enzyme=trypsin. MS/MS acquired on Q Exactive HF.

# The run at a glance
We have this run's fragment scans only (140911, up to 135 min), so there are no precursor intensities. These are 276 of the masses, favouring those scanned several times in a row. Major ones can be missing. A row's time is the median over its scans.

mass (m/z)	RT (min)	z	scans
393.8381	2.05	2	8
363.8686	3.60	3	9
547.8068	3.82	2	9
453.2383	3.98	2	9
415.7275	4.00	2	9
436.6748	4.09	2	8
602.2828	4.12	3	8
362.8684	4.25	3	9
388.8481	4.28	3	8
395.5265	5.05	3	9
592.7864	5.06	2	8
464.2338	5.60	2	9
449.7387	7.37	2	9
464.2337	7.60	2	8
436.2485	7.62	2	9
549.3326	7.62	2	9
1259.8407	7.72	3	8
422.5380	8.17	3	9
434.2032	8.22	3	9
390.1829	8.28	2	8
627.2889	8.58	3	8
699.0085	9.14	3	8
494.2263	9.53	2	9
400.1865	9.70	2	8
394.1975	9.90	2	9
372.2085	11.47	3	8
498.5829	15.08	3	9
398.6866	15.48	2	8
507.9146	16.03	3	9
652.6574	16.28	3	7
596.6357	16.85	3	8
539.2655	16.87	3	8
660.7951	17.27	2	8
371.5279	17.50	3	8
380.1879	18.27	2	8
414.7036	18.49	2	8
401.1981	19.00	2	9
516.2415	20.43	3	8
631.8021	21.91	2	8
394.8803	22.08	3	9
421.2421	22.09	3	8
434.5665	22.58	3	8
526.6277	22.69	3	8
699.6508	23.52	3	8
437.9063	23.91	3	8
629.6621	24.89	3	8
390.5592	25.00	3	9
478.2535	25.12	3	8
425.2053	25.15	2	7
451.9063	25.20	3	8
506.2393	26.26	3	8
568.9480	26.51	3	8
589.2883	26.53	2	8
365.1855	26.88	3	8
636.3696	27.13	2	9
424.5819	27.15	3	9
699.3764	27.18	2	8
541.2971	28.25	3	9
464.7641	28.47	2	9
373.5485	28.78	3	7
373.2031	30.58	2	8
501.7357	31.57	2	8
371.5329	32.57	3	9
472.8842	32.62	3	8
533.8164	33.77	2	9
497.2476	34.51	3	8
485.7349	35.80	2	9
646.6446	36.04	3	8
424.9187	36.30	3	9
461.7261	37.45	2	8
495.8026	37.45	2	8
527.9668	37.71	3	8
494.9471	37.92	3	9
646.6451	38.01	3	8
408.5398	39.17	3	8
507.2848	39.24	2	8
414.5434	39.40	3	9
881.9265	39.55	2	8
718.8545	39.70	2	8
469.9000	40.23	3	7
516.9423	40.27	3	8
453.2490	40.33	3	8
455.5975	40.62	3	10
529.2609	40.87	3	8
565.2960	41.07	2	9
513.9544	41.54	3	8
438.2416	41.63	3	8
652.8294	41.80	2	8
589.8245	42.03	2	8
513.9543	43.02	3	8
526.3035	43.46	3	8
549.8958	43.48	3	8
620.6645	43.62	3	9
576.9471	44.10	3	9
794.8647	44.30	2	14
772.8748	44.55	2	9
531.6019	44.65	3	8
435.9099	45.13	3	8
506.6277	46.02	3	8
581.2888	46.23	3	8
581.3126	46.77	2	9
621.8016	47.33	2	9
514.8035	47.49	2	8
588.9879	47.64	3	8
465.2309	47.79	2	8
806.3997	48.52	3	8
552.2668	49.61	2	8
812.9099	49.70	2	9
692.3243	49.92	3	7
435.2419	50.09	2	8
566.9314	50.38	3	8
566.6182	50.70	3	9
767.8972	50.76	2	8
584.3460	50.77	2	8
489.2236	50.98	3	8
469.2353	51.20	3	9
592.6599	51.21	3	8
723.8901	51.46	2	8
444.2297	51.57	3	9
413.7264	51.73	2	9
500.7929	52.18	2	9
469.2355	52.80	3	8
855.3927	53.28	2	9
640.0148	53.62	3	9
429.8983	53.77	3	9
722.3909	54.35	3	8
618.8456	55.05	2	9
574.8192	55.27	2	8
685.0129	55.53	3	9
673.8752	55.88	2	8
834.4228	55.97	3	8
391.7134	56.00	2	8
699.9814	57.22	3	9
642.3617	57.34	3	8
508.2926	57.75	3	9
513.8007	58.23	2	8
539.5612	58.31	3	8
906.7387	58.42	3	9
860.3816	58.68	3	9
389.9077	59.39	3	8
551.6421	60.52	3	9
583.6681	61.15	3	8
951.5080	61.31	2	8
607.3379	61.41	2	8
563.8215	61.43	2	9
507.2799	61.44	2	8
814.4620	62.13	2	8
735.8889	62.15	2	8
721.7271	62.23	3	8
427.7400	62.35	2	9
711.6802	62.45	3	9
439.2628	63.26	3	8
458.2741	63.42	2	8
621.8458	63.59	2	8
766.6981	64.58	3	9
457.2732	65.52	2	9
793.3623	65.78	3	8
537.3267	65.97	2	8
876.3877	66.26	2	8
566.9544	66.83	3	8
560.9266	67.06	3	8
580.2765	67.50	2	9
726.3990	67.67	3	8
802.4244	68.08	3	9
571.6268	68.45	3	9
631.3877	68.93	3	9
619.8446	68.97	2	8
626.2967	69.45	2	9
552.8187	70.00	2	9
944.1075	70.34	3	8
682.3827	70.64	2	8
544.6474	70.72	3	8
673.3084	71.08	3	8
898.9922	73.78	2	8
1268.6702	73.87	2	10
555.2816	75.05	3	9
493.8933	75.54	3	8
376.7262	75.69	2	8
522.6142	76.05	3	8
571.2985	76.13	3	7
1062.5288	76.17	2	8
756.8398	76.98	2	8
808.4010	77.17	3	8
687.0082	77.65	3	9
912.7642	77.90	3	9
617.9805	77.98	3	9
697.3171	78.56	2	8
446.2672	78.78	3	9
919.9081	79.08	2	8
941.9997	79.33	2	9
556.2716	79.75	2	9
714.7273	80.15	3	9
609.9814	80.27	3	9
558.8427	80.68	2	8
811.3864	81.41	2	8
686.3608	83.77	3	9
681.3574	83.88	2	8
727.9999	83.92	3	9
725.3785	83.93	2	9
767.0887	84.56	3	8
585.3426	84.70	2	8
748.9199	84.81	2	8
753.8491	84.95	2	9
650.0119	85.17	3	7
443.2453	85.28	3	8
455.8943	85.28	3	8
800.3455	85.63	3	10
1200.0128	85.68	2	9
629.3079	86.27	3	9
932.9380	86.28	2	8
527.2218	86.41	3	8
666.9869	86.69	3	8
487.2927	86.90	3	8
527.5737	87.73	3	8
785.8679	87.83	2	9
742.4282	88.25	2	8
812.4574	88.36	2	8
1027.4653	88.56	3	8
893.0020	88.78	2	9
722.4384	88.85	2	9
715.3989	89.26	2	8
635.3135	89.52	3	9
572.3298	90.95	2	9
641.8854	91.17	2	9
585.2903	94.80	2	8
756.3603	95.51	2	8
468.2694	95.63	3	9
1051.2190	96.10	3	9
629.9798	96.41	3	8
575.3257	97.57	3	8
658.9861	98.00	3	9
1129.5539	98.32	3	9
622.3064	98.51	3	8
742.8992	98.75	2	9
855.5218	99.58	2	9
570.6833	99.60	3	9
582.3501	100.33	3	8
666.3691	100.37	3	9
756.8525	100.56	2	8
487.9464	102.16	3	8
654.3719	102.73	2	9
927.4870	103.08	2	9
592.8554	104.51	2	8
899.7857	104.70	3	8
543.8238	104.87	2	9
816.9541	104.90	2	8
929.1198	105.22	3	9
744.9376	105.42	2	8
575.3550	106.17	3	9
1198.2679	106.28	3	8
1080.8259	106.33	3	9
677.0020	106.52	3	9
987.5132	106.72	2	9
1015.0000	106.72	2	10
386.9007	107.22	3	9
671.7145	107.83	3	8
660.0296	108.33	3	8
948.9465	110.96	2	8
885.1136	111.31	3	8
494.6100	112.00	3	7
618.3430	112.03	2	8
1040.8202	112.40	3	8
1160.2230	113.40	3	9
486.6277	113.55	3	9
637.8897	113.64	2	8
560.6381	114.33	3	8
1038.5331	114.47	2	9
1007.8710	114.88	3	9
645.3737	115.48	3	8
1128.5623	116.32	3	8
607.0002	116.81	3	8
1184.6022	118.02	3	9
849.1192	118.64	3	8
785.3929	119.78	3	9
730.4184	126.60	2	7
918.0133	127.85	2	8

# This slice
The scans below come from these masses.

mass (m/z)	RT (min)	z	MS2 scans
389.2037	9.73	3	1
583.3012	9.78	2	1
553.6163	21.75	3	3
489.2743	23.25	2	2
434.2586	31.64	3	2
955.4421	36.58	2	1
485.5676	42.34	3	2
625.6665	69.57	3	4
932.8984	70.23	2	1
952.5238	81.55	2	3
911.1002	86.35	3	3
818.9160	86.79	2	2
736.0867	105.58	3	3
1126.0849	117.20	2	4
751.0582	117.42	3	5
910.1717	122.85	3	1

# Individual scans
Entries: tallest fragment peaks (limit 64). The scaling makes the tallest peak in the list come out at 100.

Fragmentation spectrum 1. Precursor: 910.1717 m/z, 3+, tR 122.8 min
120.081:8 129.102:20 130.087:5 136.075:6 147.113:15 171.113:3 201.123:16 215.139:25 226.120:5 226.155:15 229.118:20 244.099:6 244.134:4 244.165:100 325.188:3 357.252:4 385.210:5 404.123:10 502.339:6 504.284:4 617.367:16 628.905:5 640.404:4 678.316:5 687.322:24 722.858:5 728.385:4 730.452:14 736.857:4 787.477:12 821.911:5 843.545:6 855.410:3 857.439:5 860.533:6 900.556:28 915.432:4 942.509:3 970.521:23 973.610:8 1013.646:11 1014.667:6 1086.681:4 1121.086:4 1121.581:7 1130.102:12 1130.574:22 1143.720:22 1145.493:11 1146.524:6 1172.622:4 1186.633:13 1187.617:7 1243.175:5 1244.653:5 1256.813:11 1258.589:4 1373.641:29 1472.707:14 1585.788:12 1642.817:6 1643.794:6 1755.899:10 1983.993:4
Proposed sequence: VETELREICQDVLNLLDKFLIPK
How sure: 99%
Ions assigned:
120.08: F immonium
129.10: y1-H2O
130.09: y1-NH3
147.11: y1
201.12: a2
226.16: y2-H2O
229.12: b2
244.17: y2
357.25: y3
502.34: internal KFLI
504.28: internal LDKF
821.91: b14^2+
857.44: b7
860.53: y7
970.52: b8
973.61: y8
1121.09: b19-H2O^2+
1121.58: b19-NH3^2+
1130.10: b19^2+
1186.63: b20^2+
1243.18: b21^2+
1642.82: b14
1755.90: b15
1983.99: b17

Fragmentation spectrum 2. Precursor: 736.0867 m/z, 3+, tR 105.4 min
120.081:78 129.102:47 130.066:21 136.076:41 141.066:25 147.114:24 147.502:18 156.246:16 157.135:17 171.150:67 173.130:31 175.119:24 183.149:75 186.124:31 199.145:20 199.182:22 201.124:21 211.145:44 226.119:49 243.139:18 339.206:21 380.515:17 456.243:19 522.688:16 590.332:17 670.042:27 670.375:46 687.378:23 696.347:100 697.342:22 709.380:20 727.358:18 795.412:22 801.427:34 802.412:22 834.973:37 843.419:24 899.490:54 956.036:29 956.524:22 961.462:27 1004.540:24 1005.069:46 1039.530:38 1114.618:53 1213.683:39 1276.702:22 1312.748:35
Proposed sequence: VVPLEGGEIVVSLLNERPSAK
How sure: 99%
Ions assigned:
129.10: y1-H2O
147.11: y1
171.15: a2
199.15: b2
201.12: y2-NH3
670.04: y19^3+
670.38: y19^3+ iso1
687.38: y6
801.43: y7
834.97: y16^2+
899.49: y17^2+
956.04: y18^2+
1004.54: y19^2+
1114.62: y10
1213.68: y11
1312.75: y12

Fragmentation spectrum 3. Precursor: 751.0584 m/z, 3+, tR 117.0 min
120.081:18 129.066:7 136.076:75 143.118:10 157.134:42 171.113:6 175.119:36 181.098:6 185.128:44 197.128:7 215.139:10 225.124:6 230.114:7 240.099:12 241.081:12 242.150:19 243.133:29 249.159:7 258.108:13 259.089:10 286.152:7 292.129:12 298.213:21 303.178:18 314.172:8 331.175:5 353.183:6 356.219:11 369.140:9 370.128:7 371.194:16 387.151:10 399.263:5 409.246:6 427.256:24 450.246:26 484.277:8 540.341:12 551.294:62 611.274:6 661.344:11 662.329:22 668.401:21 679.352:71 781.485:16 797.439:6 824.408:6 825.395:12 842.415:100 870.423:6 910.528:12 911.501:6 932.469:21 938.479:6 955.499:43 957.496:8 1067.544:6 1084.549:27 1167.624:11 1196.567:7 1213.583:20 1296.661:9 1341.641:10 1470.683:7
Proposed sequence: ALLELQLEQEELYQTFQR
How sure: 99%
Ions assigned:
120.08: F immonium
136.08: Y immonium
157.13: a2
175.12: y1
185.13: b2
215.14: internal LE-CO
225.12: internal LE-H2O
230.11: internal QT
240.10: internal EQ-H2O
242.15: internal LQ
243.13: internal LE
258.11: internal EQ
286.15: y2-NH3
292.13: internal YQ
298.21: b3
303.18: y2
331.18: y5-H2O^2+
353.18: internal ELQ-H2O
356.22: internal LLE
369.14: internal EQE-H2O
371.19: internal ELQ
387.15: internal EQE
399.26: a4
409.25: b4-H2O
427.26: b4
450.25: y3
484.28: internal LELQ
540.34: b5
551.29: y4
661.34: y5-H2O
662.33: y5-NH3
668.40: b6
679.35: y5
781.49: b7
824.41: y6-H2O
825.40: y6-NH3
842.42: y6
910.53: b8
938.48: y7-NH3
955.50: y7
1084.55: y8
1167.62: b10
1196.57: y9-NH3
1213.58: y9
1296.66: b11
1341.64: y10
1470.68: y11

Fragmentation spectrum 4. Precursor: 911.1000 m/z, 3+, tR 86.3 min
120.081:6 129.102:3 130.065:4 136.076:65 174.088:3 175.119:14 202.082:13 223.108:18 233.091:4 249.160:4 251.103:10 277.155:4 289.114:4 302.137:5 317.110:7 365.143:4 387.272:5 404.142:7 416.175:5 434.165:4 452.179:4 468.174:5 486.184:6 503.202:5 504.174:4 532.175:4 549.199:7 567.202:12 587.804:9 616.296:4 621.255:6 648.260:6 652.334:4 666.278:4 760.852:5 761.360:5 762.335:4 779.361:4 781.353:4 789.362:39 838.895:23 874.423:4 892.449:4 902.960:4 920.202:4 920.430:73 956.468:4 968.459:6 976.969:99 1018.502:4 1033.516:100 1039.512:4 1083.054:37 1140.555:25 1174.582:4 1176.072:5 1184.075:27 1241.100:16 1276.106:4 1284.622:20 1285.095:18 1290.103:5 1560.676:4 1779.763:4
Proposed sequence: YSNSDVIIYVGC[Carbamidomethyl]GERGNEMAEVLR
How sure: 99%
Ions assigned:
136.08: Y immonium
174.09: internal SN-CO
175.12: y1
202.08: internal SN
223.11: a2
233.09: b2-H2O
249.16: internal IY-CO
251.10: b2
277.16: internal IY
289.11: internal SNS
302.14: internal SDV
317.11: internal NSD
365.14: b3
387.27: y3
404.14: internal SNSD
434.17: b4-H2O
452.18: b4
503.20: internal C[Carbamidomethyl]GER
549.20: b5-H2O
567.20: b5
587.80: y10^2+
648.26: b6-H2O
652.33: y11^2+
666.28: b6
760.85: y13^2+
761.36: b7-H2O
762.34: b7-NH3
779.36: b7
789.36: y14^2+
838.90: y15^2+
874.42: b8-H2O
892.45: b8
920.43: y16^2+
968.46: y17-NH3^2+
976.97: y17^2+
1018.50: y9
1033.52: y18^2+
1083.05: y19^2+
1140.56: y20^2+
1174.58: y10
1184.08: y21^2+
1241.10: y22^2+
1276.11: y23-NH3^2+
1284.62: y23^2+
1560.68: y14-NH3

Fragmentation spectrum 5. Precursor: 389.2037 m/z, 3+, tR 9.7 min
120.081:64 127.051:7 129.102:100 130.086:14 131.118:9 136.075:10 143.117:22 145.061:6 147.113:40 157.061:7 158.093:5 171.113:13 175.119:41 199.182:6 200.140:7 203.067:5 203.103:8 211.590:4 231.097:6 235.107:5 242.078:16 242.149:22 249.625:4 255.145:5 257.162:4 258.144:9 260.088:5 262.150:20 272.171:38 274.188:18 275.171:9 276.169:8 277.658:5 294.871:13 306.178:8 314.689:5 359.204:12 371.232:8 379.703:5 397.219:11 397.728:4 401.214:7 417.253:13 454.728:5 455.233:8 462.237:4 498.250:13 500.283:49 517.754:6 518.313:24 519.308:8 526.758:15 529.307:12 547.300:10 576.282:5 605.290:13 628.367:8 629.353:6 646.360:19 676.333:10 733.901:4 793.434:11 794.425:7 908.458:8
Proposed sequence: LGSDFQTNKR
How sure: 99%
Ions assigned:
120.08: F immonium
143.12: a2
158.09: y1-NH3
171.11: b2
175.12: y1
242.08: internal GSD-H2O
258.14: b3
260.09: internal GSD
397.22: y6^2+
417.25: y3
454.73: y7^2+
498.25: y8^2+
517.75: y9-H2O^2+
518.31: y4
526.76: y9^2+
646.36: y5
793.43: y6
908.46: y7

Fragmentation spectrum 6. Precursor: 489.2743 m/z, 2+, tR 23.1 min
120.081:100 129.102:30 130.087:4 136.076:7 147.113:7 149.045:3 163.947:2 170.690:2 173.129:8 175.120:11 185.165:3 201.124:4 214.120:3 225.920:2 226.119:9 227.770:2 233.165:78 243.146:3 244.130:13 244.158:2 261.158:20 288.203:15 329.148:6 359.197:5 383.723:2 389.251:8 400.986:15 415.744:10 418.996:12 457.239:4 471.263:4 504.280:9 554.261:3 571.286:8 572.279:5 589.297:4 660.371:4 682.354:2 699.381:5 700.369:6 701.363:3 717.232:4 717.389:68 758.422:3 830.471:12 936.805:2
Proposed sequence: FLGGVDKNK
How sure: 99%
Ions assigned:
120.08: F immonium
129.10: y1-H2O
130.09: y1-NH3
147.11: y1
214.12: internal GGV
233.17: a2
243.15: b2-H2O
244.13: y2-NH3
261.16: b2
329.15: internal GGVD
359.20: b7^2+
389.25: y3
415.74: y8^2+
457.24: internal VDKN
504.28: y4
571.29: b6-H2O
589.30: b6
660.37: y6
699.38: b7-H2O
700.37: b7-NH3
717.39: b7
830.47: y8

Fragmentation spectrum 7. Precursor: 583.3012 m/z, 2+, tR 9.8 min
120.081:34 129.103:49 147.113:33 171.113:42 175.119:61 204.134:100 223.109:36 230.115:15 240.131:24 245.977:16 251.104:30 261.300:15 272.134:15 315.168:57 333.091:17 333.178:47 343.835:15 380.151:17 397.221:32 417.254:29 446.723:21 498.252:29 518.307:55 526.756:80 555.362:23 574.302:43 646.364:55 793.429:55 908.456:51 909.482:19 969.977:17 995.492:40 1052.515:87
Same neutral mass as scan 5, at another charge and at about the same time. The peaks in common include that scan's y3, y4, y5, y6, y6^2+, y7, y8^2+ and y9^2+.
Proposed sequence: LGSDFQTNKR
How sure: 99%
Ions assigned:
120.08: F immonium
171.11: b2
175.12: y1
230.12: internal QT
240.13: b3-H2O
315.17: y5-NH3^2+
397.22: y6^2+
417.25: y3
498.25: y8^2+
518.31: y4
526.76: y9^2+
574.30: precursor-H2O^2+
646.36: y5
793.43: y6
908.46: y7
995.49: y8
1052.52: y9

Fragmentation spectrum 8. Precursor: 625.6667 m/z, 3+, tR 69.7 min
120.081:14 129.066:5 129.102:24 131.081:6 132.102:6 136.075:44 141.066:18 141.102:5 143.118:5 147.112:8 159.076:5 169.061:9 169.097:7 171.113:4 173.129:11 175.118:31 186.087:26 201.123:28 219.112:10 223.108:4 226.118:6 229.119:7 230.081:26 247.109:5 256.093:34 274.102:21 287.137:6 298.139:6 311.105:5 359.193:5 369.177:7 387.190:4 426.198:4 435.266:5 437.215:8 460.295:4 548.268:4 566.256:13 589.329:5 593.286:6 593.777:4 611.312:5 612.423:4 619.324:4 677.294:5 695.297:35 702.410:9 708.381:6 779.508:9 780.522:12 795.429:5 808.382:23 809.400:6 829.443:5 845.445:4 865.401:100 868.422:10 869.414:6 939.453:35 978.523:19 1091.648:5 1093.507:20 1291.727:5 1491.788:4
Proposed sequence: GQTPAEAELLYLENAKK
How sure: 99%
Ions assigned:
129.10: y1-H2O
136.08: Y immonium
147.11: y1
169.06: b2-NH3
186.09: b2
287.14: b3
437.22: b5-H2O
460.30: y4
566.26: b6-H2O
589.33: y5
702.41: y6
845.45: y15^2+
1091.65: y9
1291.73: y11
1491.79: y13

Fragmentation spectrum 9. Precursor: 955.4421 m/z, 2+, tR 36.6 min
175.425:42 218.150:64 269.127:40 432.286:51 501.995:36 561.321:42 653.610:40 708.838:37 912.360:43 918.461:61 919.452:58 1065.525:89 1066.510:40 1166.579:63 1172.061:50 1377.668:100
Proposed sequence: ETTGSGPNTFNENETIAK
How sure: 90%
Ions assigned:
218.15: y2
269.13: internal GPN
432.29: y4
561.32: y5
708.84: y13-H2O^2+
918.46: y8
1065.53: y9
1166.58: y10
1377.67: y12

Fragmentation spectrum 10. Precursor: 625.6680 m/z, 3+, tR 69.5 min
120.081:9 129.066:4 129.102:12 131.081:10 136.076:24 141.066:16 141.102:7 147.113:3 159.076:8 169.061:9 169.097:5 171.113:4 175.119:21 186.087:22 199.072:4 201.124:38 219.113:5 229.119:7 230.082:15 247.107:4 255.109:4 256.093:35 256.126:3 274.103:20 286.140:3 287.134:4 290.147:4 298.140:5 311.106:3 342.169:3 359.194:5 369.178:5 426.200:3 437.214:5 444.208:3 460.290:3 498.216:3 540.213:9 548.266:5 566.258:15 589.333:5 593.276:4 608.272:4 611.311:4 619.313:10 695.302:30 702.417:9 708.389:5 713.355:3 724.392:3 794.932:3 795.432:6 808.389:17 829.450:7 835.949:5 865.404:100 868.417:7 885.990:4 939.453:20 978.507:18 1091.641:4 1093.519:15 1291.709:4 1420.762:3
The same precursor as scan 8 and at about the same time. Shared peaks include scan 8's b2, b3, y1, y4, y5, y6, y9 and y11.
Proposed sequence: GQTPAEAELLYLENAKK
How sure: 99%
Ions assigned:
129.10: y1-H2O
136.08: Y immonium
147.11: y1
169.06: b2-NH3
186.09: b2
287.13: b3
437.21: b5-H2O
460.29: y4
566.26: b6-H2O
589.33: y5
702.42: y6
794.93: y14^2+
1091.64: y9
1291.71: y11
1420.76: y12

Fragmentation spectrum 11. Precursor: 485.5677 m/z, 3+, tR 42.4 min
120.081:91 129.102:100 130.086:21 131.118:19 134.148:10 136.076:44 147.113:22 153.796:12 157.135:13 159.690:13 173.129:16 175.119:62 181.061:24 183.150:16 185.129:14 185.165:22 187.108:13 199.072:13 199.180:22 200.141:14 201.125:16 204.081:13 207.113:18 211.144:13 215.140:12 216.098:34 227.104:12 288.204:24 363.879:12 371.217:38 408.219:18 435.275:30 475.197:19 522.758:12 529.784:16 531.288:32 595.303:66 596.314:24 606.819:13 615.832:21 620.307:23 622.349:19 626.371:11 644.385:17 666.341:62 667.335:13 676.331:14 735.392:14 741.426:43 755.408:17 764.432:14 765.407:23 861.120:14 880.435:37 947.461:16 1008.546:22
Proposed sequence: SQC[Carbamidomethyl]AKDVAC[Carbamidomethyl]FLR
How sure: 99%
Ions assigned:
120.08: F immonium
175.12: y1
199.07: b2-NH3
216.10: b2
288.20: y2
435.28: y3
475.20: internal C[Carbamidomethyl]AKD
531.29: y9-H2O^2+
595.30: y4
620.31: y10^2+
666.34: y5
765.41: y6
880.44: y7
1008.55: y8

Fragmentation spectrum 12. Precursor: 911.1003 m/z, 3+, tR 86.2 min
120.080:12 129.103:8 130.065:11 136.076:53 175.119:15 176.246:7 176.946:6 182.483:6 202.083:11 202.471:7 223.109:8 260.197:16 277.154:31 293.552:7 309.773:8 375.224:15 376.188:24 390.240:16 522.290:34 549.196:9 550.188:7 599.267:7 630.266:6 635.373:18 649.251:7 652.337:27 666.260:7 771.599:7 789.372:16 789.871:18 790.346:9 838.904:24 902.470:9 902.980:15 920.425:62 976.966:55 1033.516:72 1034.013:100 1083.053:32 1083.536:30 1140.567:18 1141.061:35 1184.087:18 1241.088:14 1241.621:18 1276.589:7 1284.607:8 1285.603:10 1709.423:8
The same precursor as scan 4 and at about the same time. The peaks in common include scan 4's y16^2+, y17^2+, y18^2+, y19^2+, y20^2+, y21^2+, y22^2+ and y23^2+.
Proposed sequence: YSNSDVIIYVGC[Carbamidomethyl]GERGNEMAEVLR
How sure: 99%
Ions assigned:
136.08: Y immonium
175.12: y1
202.08: internal SN
223.11: a2
277.15: internal IY
390.24: internal IIY
549.20: b5-H2O
550.19: b5-NH3
649.25: b6-NH3
652.34: y11^2+
666.26: b6
789.37: y14^2+
789.87: y14^2+ iso1
838.90: y15^2+
920.43: y16^2+
976.97: y17^2+
1033.52: y18^2+
1034.01: y18^2+ iso1
1083.05: y19^2+
1140.57: y20^2+
1141.06: y20^2+ iso1
1184.09: y21^2+
1241.09: y22^2+
1284.61: y23^2+

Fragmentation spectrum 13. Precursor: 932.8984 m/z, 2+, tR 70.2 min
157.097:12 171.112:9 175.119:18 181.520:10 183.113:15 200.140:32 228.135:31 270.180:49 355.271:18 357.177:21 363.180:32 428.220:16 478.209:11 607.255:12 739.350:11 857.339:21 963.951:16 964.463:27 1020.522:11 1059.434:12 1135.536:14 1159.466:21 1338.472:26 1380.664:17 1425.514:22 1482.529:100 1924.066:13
Proposed sequence: no peptide assigned

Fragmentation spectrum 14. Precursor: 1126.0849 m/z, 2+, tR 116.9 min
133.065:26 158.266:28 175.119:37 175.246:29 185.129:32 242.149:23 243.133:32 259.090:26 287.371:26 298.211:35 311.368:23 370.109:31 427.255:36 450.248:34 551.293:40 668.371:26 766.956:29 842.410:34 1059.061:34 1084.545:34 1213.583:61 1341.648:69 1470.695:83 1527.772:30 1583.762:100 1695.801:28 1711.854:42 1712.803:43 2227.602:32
The same neutral mass as scan 3, at another charge and at about the same time. Recurring here: scan 3's y1, y3, y4, y6, y8, y9, y10 and y11.
Proposed sequence: ALLELQLEQEELYQTFQR
How sure: 99%
Ions assigned:
175.12: y1
185.13: b2
242.15: internal LQ
243.13: internal LE
298.21: b3
427.26: b4
450.25: y3
551.29: y4
842.41: y6
1084.55: y8
1213.58: y9
1341.65: y10
1470.70: y11
1583.76: y12
1711.85: y13

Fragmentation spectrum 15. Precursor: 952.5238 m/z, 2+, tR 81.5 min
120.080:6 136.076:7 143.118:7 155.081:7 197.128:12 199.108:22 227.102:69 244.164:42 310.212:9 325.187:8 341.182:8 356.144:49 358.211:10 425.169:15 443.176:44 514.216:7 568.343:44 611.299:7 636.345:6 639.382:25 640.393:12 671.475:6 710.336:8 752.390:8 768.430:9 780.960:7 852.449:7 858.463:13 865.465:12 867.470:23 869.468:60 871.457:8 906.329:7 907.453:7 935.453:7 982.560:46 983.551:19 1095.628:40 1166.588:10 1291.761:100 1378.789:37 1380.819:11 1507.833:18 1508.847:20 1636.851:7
Proposed sequence: VAPEESPVLLTEAPLNPK
How sure: 99%
Ions assigned:
143.12: a2
197.13: internal PV
199.11: internal PE-CO
227.10: internal PE
244.16: y2
310.21: internal PVL
325.19: internal PLN
341.18: y3-NH3
356.14: internal PEE
358.21: y3
443.18: internal PEES
568.34: y5
639.38: y6
710.34: b7
768.43: y7
852.45: y8-NH3
858.46: y16-H2O^2+
867.47: y16^2+
869.47: y8
982.56: y9
1095.63: y10
1291.76: y12
1378.79: y13
1507.83: y14
1508.85: y14 iso1
1636.85: y15

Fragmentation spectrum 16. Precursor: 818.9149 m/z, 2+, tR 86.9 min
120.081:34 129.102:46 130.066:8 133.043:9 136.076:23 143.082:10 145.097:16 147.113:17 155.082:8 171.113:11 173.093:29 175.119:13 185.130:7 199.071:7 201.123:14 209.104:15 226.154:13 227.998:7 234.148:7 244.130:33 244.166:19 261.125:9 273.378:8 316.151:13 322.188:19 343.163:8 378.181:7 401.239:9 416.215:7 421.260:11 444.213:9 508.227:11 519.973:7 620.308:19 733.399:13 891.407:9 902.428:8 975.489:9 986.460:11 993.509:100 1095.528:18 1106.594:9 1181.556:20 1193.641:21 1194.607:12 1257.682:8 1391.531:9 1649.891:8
Proposed sequence: unidentified

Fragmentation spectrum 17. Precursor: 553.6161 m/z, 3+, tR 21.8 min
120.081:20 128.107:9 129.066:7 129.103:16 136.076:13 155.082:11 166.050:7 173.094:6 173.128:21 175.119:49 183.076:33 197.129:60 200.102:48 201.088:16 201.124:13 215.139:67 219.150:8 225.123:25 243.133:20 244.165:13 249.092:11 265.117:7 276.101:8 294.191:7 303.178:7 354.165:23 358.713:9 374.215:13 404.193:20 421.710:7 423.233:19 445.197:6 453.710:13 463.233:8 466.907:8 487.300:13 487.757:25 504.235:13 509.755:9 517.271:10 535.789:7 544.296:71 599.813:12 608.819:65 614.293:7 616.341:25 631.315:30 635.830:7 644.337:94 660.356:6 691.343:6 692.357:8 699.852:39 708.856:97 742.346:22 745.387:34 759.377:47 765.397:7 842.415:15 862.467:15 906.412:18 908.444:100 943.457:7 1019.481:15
Proposed sequence: ELEAELEEERKQR
How sure: 99%
Ions assigned:
173.09: internal EA-CO
175.12: y1
183.08: internal EA-H2O
201.09: internal EA
215.14: a2
225.12: b2-H2O
243.13: b2
294.19: y4^2+
303.18: y2
354.17: b3-H2O
358.71: y5^2+
423.23: y6^2+
487.76: y7^2+
544.30: y8^2+
599.81: y9-H2O^2+
608.82: y9^2+
644.34: y10^2+
699.85: y11-H2O^2+
708.86: y11^2+
765.40: y12^2+
Looks chimeric with: AQYEEIAQR (2+, m/z 554.28): b2 200.10, y3 374.22, y4 487.30, y5 616.34, y6 745.39, y7 908.44

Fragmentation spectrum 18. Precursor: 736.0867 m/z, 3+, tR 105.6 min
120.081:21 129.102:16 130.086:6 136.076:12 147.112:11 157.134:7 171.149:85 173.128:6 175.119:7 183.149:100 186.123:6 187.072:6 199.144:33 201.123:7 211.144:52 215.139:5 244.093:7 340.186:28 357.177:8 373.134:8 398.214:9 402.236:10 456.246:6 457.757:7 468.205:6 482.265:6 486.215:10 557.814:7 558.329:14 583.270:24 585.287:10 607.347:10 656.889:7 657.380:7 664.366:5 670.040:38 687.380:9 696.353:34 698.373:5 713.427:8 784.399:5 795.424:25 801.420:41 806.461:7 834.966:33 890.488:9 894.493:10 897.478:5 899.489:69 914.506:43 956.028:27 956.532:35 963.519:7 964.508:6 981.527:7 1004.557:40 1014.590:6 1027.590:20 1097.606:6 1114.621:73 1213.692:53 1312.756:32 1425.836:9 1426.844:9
The same precursor as scan 2 and at about the same time. The peaks in common include scan 2's y10, y11, y12, y16^2+, y17^2+, y18^2+, y19^2+ and y19^3+.
Proposed sequence: VVPLEGGEIVVSLLNERPSAK
How sure: 99%
Ions assigned:
129.10: y1-H2O
130.09: y1-NH3
147.11: y1
171.15: a2
183.15: internal PL-CO
187.07: internal EG
199.14: b2
201.12: y2-NH3
211.14: internal PL
244.09: internal NE
340.19: internal PLE
357.18: internal LNE
373.13: internal EGGE
402.24: y4
457.76: y8^2+
557.81: y10^2+
583.27: internal PLEGGE
607.35: y11^2+
670.04: y19^3+
687.38: y6
713.43: y13^2+
784.40: y7-NH3
801.42: y7
806.46: y15^2+
834.97: y16^2+
890.49: y17-H2O^2+
894.49: b9
897.48: y8-NH3
899.49: y17^2+
914.51: y8
956.03: y18^2+
956.53: y18^2+ iso1
1004.56: y19^2+
1027.59: y9
1114.62: y10
1213.69: y11
1312.76: y12
1425.84: y13
1426.84: y13 iso1

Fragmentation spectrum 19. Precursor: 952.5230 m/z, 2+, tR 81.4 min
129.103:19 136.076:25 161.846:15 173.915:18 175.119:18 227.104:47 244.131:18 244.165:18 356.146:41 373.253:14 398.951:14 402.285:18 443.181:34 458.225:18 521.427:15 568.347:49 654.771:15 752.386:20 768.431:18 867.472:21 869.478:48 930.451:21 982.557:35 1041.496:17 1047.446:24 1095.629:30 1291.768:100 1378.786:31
Same precursor as scan 15 and at about the same time. The peaks in common include that scan's y5, y7, y8, y9, y10, y12, y13 and y16^2+.
Proposed sequence: VAPEESPVLLTEAPLNPK
How sure: 99%
Ions assigned:
129.10: y1-H2O
227.10: internal PE
244.17: y2
356.15: internal PEE
443.18: internal PEES
568.35: y5
768.43: y7
867.47: y16^2+
869.48: y8
982.56: y9
1095.63: y10
1291.77: y12
1378.79: y13

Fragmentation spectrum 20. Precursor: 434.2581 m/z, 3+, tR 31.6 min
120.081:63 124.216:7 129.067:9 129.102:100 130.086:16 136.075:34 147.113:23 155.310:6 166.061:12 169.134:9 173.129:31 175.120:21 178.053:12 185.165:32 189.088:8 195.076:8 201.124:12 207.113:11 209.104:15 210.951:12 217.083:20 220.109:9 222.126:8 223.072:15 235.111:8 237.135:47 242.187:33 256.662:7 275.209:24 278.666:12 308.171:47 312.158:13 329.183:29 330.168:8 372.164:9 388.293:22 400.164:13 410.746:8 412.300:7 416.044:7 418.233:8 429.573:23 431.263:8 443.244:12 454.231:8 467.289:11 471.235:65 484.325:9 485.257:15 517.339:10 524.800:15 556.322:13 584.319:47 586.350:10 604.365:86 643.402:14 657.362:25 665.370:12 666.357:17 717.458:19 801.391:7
Proposed sequence: VHAYIISELKK
How sure: 99%
Ions assigned:
129.10: y1-H2O
130.09: y1-NH3
136.08: Y immonium
147.11: y1
237.14: b2
275.21: y2
308.17: b3
312.16: internal ISE-H2O
330.17: internal ISE
372.16: internal HAY
388.29: y3
443.24: a4
471.24: b4
517.34: y4
556.32: a5
584.32: b5
586.35: y5-H2O
604.37: y5
717.46: y6

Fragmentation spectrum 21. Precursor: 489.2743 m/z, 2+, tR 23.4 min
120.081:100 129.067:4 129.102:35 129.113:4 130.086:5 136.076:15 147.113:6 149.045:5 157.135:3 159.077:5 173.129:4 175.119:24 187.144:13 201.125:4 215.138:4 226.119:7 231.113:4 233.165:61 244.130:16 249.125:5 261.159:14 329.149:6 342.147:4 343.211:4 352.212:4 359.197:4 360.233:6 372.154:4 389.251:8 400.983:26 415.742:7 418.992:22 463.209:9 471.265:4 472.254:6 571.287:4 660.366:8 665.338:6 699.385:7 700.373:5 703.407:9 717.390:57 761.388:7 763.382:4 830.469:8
The same precursor as scan 6 and at about the same time. Shared peaks include that scan's b2, b7, b7^2+, y1, y3, y6, y8 and y8^2+.
Proposed sequence: FLGGVDKNK
How sure: 99%
Ions assigned:
120.08: F immonium
129.10: y1-H2O
130.09: y1-NH3
147.11: y1
233.17: a2
244.13: y2-NH3
261.16: b2
359.20: b7^2+
389.25: y3
415.74: y8^2+
571.29: b6-H2O
660.37: y6
699.39: b7-H2O
700.37: b7-NH3
717.39: b7
830.47: y8

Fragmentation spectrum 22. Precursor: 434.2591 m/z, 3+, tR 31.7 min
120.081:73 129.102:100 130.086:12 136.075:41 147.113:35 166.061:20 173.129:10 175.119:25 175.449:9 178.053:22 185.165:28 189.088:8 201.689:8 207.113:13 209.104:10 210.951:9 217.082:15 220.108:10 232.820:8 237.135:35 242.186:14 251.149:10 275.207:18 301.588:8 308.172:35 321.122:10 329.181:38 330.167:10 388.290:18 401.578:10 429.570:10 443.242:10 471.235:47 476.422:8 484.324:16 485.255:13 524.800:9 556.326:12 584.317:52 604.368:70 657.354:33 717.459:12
The same precursor as scan 20 and at about the same time. Shared peaks include scan 20's b3, b4, b5, y1, y2, y3, y5 and y6.
Proposed sequence: VHAYIISELKK
How sure: 99%
Ions assigned:
129.10: y1-H2O
130.09: y1-NH3
136.08: Y immonium
147.11: y1
237.14: b2
275.21: y2
308.17: b3
330.17: internal ISE
388.29: y3
443.24: a4
471.24: b4
556.33: a5
584.32: b5
604.37: y5
717.46: y6

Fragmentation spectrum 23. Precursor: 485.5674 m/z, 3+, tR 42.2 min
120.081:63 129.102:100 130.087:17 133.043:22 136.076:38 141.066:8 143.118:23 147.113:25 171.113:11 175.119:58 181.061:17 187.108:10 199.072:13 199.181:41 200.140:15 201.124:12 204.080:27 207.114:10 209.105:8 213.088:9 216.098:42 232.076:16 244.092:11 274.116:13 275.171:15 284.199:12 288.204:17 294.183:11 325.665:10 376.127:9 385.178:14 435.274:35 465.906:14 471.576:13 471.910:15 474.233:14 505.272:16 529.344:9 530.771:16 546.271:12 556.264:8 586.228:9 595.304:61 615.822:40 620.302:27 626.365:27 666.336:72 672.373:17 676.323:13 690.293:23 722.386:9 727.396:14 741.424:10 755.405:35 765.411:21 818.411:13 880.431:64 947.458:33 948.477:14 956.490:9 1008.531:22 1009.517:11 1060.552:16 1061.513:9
The same precursor as scan 11 and at about the same time. Recurring here: that scan's y2, y3, y4, y5, y6, y7, y8 and y10^2+.
Proposed sequence: SQC[Carbamidomethyl]AKDVAC[Carbamidomethyl]FLR
How sure: 99%
Ions assigned:
120.08: F immonium
133.04: C(cam) immonium
175.12: y1
199.07: b2-NH3
216.10: b2
288.20: y2
376.13: b3
435.27: y3
595.30: y4
620.30: y10^2+
666.34: y5
690.29: b6
765.41: y6
880.43: y7
1008.53: y8

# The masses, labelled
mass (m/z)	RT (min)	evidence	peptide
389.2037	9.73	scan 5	LGSDFQTNKR
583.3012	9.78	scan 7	LGSDFQTNKR
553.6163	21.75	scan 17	ELEAELEEERKQR
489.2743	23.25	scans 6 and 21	FLGGVDKNK
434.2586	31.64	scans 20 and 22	VHAYIISELKK
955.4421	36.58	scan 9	ETTGSGPNTFNENETIAK
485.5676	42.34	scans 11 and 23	SQC[Carbamidomethyl]AKDVAC[Carbamidomethyl]FLR
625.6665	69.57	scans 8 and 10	GQTPAEAELLYLENAKK
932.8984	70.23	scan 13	no label
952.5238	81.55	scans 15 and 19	VAPEESPVLLTEAPLNPK
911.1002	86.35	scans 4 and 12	YSNSDVIIYVGC[Carbamidomethyl]GERGNEMAEVLR
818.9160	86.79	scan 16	no label
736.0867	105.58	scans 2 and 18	VVPLEGGEIVVSLLNERPSAK
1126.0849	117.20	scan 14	ALLELQLEQEELYQTFQR
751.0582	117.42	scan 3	ALLELQLEQEELYQTFQR
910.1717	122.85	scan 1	VETELREICQDVLNLLDKFLIPK